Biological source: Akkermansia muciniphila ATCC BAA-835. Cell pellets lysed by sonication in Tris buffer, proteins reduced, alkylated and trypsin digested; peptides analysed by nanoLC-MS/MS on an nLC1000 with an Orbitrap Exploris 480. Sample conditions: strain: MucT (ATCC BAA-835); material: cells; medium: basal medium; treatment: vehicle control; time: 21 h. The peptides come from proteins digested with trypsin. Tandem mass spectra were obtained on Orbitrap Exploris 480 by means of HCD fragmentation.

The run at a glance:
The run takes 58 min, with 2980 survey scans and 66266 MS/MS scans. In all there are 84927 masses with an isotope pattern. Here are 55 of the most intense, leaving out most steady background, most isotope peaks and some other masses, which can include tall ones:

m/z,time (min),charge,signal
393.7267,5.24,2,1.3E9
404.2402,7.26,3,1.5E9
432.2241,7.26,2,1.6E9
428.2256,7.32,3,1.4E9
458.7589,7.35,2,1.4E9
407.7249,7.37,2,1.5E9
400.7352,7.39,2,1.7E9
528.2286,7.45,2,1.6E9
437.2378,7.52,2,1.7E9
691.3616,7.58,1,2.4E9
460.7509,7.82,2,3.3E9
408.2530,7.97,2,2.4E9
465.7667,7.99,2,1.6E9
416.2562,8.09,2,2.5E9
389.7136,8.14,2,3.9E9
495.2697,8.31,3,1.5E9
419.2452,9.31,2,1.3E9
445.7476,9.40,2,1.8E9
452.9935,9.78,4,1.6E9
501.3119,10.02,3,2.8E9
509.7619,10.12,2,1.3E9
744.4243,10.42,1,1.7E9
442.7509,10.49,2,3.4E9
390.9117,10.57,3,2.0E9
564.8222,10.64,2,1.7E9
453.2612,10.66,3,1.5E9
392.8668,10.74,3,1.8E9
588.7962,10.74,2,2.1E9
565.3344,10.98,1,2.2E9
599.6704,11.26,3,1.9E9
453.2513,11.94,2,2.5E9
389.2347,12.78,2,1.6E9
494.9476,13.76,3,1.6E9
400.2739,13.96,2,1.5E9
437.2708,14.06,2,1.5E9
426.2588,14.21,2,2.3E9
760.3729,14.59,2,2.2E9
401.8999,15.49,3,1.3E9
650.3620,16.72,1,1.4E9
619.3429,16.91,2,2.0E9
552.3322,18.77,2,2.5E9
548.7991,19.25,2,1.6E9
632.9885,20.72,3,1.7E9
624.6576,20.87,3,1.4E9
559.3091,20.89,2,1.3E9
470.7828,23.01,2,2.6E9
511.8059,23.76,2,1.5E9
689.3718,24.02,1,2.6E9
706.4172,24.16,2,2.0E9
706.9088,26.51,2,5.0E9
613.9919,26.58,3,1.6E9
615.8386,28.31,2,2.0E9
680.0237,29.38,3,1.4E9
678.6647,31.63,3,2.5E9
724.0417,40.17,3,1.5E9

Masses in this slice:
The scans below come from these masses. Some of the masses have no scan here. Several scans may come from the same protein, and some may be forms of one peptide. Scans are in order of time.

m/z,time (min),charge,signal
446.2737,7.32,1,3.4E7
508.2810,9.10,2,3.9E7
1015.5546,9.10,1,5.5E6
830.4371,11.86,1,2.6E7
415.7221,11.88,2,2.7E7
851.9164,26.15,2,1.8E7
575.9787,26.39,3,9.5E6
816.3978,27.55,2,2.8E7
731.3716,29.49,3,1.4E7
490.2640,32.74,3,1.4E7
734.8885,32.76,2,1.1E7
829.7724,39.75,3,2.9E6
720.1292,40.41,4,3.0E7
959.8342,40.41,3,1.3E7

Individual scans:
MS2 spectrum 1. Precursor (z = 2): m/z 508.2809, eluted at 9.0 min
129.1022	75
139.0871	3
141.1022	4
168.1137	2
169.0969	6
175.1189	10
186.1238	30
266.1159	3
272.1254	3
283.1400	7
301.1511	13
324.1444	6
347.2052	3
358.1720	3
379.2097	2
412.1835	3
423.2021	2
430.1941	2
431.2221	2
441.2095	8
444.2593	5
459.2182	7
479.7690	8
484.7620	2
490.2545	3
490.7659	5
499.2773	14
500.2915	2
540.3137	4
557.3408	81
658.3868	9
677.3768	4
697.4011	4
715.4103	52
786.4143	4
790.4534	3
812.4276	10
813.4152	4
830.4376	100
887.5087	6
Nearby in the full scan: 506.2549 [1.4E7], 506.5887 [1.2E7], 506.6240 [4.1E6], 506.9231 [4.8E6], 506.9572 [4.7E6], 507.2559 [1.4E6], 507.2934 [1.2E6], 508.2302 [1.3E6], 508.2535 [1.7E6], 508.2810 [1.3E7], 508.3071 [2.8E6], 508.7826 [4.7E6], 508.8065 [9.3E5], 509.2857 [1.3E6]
Likeliest peptide: GKDGTPLTAR
Confidence: very high
Protein: Beta-hexosaminidase Amuc_2136 (Amuc_2136, B2UPR7)
Marked peaks:
168.1137 b_2-H2O
169.0969 b_2-NH3
175.1189 y_1
186.1238 b_2
283.1400 b_3-H2O
301.1511 b_3
347.2052 y_3
358.1720 b_4
431.2221 a_5
441.2095 b_5-H2O
459.2182 b_5
479.7690 y_9++
499.2773 precursor-H2O++
540.3137 y_5-NH3
557.3408 y_5
658.3868 y_6
697.4011 y_7-H2O
715.4103 y_7
812.4276 y_8-H2O
813.4152 y_8-NH3
830.4376 y_8

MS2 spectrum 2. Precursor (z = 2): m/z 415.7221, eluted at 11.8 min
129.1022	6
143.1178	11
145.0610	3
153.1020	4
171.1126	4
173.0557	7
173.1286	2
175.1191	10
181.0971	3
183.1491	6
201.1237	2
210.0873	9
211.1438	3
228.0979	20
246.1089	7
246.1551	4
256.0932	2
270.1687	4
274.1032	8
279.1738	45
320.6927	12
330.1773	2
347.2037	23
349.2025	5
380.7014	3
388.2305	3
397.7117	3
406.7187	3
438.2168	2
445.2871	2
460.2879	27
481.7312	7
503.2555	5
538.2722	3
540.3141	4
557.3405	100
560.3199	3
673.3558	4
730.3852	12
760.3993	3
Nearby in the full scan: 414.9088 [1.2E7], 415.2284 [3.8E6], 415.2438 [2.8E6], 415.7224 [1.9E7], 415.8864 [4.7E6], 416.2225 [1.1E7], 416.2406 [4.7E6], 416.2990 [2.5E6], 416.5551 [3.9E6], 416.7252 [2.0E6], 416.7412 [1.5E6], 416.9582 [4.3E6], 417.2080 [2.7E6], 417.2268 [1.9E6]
Relative to scan 1, the neutral mass is about 185.12 Da lighter. Shared peaks include that scan's y_1, y_3 and y_5. Shifted by that mass: that scan's b_4 to 173.0557 (b_2 here), b_5 to 274.1032 (b_3 here).
Likeliest peptide: DGTPLTAR
Confidence: very high
Protein: Beta-hexosaminidase Amuc_2136 (Amuc_2136, B2UPR7)
Marked peaks:
145.0610 a_2
173.0557 b_2
175.1191 y_1
183.1491 int(PL-CO)
211.1438 int(PL)
246.1089 a_3
246.1551 y_2
256.0932 b_3-H2O
270.1687 y_5-H2O++
274.1032 b_3
279.1738 y_5++
320.6927 y_6-H2O++
330.1773 y_3-NH3
347.2037 y_3
349.2025 y_7-H2O++
406.7187 precursor-H2O++
460.2879 y_4
540.3141 y_5-NH3
557.3405 y_5

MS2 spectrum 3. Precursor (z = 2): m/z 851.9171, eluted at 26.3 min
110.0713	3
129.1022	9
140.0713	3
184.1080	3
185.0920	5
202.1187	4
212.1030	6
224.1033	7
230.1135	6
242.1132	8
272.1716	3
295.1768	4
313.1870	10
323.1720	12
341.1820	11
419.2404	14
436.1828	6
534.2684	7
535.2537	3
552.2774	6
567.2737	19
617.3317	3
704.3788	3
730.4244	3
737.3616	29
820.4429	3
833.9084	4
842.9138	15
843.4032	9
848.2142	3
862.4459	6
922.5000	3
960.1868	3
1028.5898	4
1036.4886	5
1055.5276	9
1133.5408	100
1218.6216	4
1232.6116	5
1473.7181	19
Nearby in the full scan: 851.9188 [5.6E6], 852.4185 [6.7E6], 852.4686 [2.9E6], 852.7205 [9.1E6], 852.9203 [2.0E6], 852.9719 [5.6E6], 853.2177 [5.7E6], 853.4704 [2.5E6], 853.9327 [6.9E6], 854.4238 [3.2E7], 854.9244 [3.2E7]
Likeliest peptide: QTPGSVPC[Propionamide]GTAVDFPR
Confidence: high
Protein: Beta-hexosaminidase Amuc_2136 (Amuc_2136, B2UPR7)
Marked peaks:
202.1187 a_2
212.1030 b_2-H2O
224.1033 int(PGS-H2O)
230.1135 b_2
242.1132 int(PGS)
272.1716 y_2
341.1820 int(PGSV)
419.2404 y_3
534.2684 y_4
552.2774 b_6-H2O
567.2737 y_10++
704.3788 y_6
737.3616 y_14++
842.9138 precursor-H2O++
843.4032 precursor-NH3++
862.4459 y_8
1036.4886 y_9
1133.5408 y_10
1232.6116 y_11
1473.7181 y_14

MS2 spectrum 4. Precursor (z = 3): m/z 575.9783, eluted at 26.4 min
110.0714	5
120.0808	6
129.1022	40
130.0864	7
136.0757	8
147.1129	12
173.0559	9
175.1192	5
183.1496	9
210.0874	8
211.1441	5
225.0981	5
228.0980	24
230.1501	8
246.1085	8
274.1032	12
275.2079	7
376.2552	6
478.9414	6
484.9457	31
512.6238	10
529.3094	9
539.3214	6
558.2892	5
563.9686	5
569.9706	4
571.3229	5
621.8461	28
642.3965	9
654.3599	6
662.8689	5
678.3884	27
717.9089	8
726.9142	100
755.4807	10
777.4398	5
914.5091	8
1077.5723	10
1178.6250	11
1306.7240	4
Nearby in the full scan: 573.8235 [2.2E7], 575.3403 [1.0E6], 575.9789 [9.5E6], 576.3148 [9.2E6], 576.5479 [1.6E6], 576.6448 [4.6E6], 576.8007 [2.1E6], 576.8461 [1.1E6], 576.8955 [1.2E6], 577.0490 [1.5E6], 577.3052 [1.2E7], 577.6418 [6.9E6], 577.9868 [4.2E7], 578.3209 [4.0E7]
Relative to scan 2, this peptide measures about 895.48 Da heavier. Recurring here: scan 2's b_2 and b_3. Shifted by that mass, divided by the ion's charge: that scan's y_5++ to 726.9142 (y_12++ here).
Likeliest peptide: DGTPLTARDLFYTKK
Confidence: very high
Protein: Beta-hexosaminidase Amuc_2136 (Amuc_2136, B2UPR7)
Marked peaks:
120.0808 Imm-F
129.1022 y_1-H2O
130.0864 y_1-NH3
136.0757 Imm-Y
147.1129 y_1
173.0559 b_2
183.1496 int(PL-CO)
211.1441 int(PL)
230.1501 int(TK)
246.1085 a_3
274.1032 b_3
275.2079 y_2
376.2552 y_3
484.9457 y_12+++
539.3214 y_4
569.9706 precursor-H2O+++
571.3229 y_9++
621.8461 y_10++
654.3599 int(PLTARD)
678.3884 y_11++
717.9089 y_12-H2O++
726.9142 y_12++
777.4398 y_13++

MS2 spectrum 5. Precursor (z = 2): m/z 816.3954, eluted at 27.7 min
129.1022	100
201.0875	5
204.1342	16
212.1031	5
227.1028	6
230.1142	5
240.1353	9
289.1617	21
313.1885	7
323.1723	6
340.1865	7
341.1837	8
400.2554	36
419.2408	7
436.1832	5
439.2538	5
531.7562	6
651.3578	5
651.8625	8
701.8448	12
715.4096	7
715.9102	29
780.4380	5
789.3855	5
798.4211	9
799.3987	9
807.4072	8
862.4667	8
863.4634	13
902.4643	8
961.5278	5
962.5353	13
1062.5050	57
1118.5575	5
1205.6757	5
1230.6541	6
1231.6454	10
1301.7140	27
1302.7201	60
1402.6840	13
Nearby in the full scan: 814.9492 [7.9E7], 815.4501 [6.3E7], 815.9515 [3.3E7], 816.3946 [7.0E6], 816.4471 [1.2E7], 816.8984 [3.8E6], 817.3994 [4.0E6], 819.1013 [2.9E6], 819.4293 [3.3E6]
Relative to scan 3, the neutral mass is about 71.04 Da lighter. Shared peaks include scan 3's b_2 and y_3. Shifted by that mass, divided by the ion's charge: that scan's y_10 to 1062.5050, y_10++ to 531.7562, y_14 to 1402.6840, y_14++ to 701.8448.
Likeliest peptide: QTPGSVPCGTAVDFPR
Confidence: low
Protein: Beta-hexosaminidase Amuc_2136 (Amuc_2136, B2UPR7), if the peptide is right
Marked peaks:
212.1031 b_2-H2O
230.1142 b_2
419.2408 y_3
531.7562 y_10++
701.8448 y_14++
1062.5050 y_10
1402.6840 y_14

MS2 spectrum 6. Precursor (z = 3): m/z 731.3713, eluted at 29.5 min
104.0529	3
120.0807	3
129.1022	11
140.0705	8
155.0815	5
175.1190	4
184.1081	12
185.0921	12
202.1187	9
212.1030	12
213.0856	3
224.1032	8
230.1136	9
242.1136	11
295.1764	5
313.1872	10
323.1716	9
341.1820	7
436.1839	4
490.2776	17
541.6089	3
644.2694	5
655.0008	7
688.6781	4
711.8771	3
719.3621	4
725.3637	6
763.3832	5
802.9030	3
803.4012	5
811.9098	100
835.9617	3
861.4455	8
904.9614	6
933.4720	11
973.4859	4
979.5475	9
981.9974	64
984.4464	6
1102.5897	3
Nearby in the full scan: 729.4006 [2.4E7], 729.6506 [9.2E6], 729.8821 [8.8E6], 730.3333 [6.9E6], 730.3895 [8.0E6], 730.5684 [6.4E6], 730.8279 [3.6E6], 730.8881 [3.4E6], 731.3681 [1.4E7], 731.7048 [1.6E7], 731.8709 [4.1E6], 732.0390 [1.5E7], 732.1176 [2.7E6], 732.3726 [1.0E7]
Relative to scan 3, the neutral mass is about 489.27 Da heavier. Shared peaks include that scan's b_2. Shifted by that mass, divided by the ion's charge: that scan's y_10++ to 811.9098 (y_14++ here), y_14++ to 981.9974 (y_18++ here).
Likeliest peptide: QTPGSVPCGTAVDFPRYQLR
Confidence: high
Protein: Beta-hexosaminidase Amuc_2136 (Amuc_2136, B2UPR7)
Marked peaks:
120.0807 Imm-F
155.0815 int(PG)
175.1190 y_1
202.1187 a_2
212.1030 b_2-H2O
213.0856 b_2-NH3
224.1032 int(PGS-H2O)
230.1136 b_2
242.1136 int(PGS)
341.1820 int(PGSV)
490.2776 y_7++
655.0008 y_18+++
688.6781 y_19+++
711.8771 y_12++
725.3637 precursor-H2O+++
763.3832 y_13++
802.9030 y_14-H2O++
803.4012 y_14-NH3++
811.9098 y_14++
861.4455 y_15++
904.9614 y_16++
933.4720 y_17++
973.4859 y_18-NH3++
979.5475 y_7
981.9974 y_18++

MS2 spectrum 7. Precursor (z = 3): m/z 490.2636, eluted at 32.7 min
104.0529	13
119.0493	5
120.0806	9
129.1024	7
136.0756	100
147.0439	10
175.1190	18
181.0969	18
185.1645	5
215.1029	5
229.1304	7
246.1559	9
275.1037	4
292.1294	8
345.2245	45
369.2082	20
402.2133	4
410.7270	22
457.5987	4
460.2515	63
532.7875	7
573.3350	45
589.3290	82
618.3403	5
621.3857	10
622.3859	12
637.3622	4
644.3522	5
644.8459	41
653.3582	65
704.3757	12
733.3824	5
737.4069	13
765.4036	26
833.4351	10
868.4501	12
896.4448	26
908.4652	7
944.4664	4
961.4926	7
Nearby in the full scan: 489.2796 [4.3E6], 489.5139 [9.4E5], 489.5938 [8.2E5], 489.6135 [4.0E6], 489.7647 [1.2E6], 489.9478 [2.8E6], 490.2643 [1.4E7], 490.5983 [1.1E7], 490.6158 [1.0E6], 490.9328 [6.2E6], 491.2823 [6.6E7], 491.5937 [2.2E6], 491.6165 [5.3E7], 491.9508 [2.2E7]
Likeliest peptide: YQLRGFMLDVAR
Confidence: very high
Protein: Beta-hexosaminidase Amuc_2136 (Amuc_2136, B2UPR7)
Marked peaks:
104.0529 Imm-M
120.0806 Imm-F
136.0756 Imm-Y
175.1190 y_1
215.1029 int(DV)
229.1304 y_2-NH3
246.1559 y_2
275.1037 b_2-NH3
292.1294 b_2
345.2245 y_3
460.2515 y_4
532.7875 y_9++
573.3350 y_5
589.3290 y_10++
618.3403 b_5
644.3522 y_11-H2O++
644.8459 y_11-NH3++
653.3582 y_11++
704.3757 y_6
737.4069 a_6
765.4036 b_6
833.4351 y_7-H2O
868.4501 a_7
896.4448 b_7
908.4652 y_8

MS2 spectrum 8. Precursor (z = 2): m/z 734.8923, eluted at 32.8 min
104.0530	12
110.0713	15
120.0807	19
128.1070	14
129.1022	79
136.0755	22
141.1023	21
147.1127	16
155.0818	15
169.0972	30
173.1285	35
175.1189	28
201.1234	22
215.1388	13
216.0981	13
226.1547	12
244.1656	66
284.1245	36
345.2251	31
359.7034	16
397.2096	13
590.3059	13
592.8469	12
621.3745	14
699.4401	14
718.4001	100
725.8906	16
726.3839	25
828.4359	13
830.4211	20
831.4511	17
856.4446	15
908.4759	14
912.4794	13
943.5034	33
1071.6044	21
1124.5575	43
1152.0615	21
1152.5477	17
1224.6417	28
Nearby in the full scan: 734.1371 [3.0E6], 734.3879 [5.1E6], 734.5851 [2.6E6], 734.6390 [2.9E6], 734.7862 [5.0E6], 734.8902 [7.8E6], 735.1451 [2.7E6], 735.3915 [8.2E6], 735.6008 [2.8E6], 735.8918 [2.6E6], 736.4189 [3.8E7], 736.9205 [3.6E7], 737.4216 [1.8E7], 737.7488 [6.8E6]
Same neutral mass as scan 7, in a different charge state and at about the same time. Recurring here: scan 7's y_1, y_3 and y_8.
Likeliest peptide: YQLRGFMLDVAR
Confidence: high
Protein: Beta-hexosaminidase Amuc_2136 (Amuc_2136, B2UPR7)
Marked peaks:
104.0530 Imm-M
120.0807 Imm-F
136.0755 Imm-Y
175.1189 y_1
345.2251 y_3
725.8906 precursor-H2O++
726.3839 precursor-NH3++
908.4759 y_8
1124.5575 b_9

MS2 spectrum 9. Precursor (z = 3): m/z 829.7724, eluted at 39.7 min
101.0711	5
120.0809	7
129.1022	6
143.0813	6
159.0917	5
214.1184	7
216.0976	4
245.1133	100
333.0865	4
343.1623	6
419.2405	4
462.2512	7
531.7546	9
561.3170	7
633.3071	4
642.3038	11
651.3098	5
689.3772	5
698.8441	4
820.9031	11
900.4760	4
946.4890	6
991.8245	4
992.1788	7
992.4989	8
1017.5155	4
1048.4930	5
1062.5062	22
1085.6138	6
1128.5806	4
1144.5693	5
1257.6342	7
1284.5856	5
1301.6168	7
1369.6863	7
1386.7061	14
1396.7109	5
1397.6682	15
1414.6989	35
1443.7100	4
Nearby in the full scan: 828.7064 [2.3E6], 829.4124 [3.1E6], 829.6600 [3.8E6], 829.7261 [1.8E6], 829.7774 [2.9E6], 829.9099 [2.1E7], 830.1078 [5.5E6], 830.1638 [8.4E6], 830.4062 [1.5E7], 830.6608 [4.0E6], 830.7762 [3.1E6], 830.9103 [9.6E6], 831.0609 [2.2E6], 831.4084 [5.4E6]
Likeliest peptide: TLLQMLRQTPGSVPCGTAVDFPR
Confidence: low
Protein: Beta-hexosaminidase Amuc_2136 (Amuc_2136, B2UPR7), if the peptide is right
Marked peaks:
101.0711 Imm-Q
120.0809 Imm-F
419.2405 y_3
531.7546 y_10++
1062.5062 y_10
1085.6138 b_9
1128.5806 y_21-NH3++
Probable co-eluting peptide: AAAEPDNKELQEQLAQFSKEAAEQQVALCR/4 at m/z 829.67, with b_2 143.0813, b_3 214.1184, b_4 343.1623, y_4 462.2512, y_5 561.3170, y_6 689.3772, y_9 1017.5155

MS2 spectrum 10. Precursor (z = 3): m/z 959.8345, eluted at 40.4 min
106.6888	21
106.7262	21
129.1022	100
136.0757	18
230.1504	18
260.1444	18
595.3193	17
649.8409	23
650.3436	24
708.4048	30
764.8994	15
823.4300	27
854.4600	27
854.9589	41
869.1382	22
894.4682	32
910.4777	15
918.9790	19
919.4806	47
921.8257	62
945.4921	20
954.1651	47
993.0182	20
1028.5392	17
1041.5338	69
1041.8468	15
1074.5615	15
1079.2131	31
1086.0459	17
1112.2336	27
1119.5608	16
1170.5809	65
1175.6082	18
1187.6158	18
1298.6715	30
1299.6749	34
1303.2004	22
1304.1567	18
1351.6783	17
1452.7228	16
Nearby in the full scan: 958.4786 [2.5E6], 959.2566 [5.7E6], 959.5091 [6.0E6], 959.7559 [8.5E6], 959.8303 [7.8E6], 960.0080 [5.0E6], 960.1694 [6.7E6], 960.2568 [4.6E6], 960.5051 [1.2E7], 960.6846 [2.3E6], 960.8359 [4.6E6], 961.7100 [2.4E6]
Likeliest peptide: DGTPLTARDLFYTKKEFADLVSYAR
Confidence: high
Protein: Beta-hexosaminidase Amuc_2136 (Amuc_2136, B2UPR7)
Marked peaks:
136.0757 Imm-Y
230.1504 int(TK)
595.3193 y_5
649.8409 y_11++
650.3436 y_11++ isotope
708.4048 y_6
823.4300 y_7
854.4600 b_15++
854.9589 b_15++ isotope
894.4682 y_8
918.9790 b_16++
919.4806 y_15++
954.1651 precursor-NH3+++
1041.5338 y_9
1170.5809 y_10
1187.6158 b_11
1298.6715 y_11
1299.6749 y_11 isotope

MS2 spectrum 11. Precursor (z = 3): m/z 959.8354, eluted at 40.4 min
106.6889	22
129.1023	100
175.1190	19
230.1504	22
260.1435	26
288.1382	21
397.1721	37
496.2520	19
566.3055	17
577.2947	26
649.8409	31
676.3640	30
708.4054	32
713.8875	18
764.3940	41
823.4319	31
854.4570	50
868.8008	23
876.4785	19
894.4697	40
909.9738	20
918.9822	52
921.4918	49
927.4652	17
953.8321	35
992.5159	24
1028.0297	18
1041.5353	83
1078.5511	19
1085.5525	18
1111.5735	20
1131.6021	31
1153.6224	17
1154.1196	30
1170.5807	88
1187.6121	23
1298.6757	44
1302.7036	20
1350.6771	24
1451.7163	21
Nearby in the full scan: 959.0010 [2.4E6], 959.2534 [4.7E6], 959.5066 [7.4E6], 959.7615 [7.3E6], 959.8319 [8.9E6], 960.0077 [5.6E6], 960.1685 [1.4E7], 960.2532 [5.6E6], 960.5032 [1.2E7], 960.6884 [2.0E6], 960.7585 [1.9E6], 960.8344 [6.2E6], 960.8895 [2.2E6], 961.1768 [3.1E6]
Same precursor as scan 10 and at about the same time. Shared peaks include scan 10's b_16++, y_6, y_7, y_8, y_9, y_10, y_11 and y_11++.
Likeliest peptide: DGTPLTARDLFYTKKEFADLVSYAR
Confidence: very high
Protein: Beta-hexosaminidase Amuc_2136 (Amuc_2136, B2UPR7)
Marked peaks:
175.1190 y_1
230.1504 int(TK)
496.2520 y_4
649.8409 y_11++
708.4054 y_6
713.8875 y_12++
823.4319 y_7
854.4570 b_15++
868.8008 y_22+++
894.4697 y_8
909.9738 b_16-H2O++
918.9822 b_16++
921.4918 y_24+++
927.4652 b_9
953.8321 precursor-H2O+++
992.5159 b_17++
1028.0297 b_18++
1041.5353 y_9
1085.5525 b_19++
1111.5735 y_18++
1170.5807 y_10
1187.6121 b_11
1298.6757 y_11
1302.7036 y_22++
1350.6771 b_12
1451.7163 b_13

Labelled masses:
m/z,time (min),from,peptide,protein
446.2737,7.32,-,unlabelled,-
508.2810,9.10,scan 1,GKDGTPLTAR,Amuc_2136
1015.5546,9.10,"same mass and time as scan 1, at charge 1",GKDGTPLTAR,Amuc_2136
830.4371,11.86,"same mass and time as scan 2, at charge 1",DGTPLTAR,Amuc_2136
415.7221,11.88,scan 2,DGTPLTAR,Amuc_2136
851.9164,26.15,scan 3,QTPGSVPC[Propionamide]GTAVDFPR,Amuc_2136
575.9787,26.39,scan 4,DGTPLTARDLFYTKK,Amuc_2136
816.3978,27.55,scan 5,QTPGSVPCGTAVDFPR (uncertain),"Amuc_2136, if the peptide is right"
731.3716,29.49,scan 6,QTPGSVPCGTAVDFPRYQLR,Amuc_2136
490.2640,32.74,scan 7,YQLRGFMLDVAR,Amuc_2136
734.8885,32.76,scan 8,YQLRGFMLDVAR,Amuc_2136
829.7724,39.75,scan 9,TLLQMLRQTPGSVPCGTAVDFPR (uncertain),"Amuc_2136, if the peptide is right"
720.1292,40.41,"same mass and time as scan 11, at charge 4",DGTPLTARDLFYTKKEFADLVSYAR,Amuc_2136
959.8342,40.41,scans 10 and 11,DGTPLTARDLFYTKKEFADLVSYAR,Amuc_2136

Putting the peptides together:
- Scans 1, 2, 3, 4, 6, 7, 8, 10 and 11: 7 peptides of Beta-hexosaminidase Amuc_2136 (Amuc_2136, B2UPR7). These scans cover residues 216-243 and 303-329 of its 756 residues. Scans 5 and 9 may belong here too.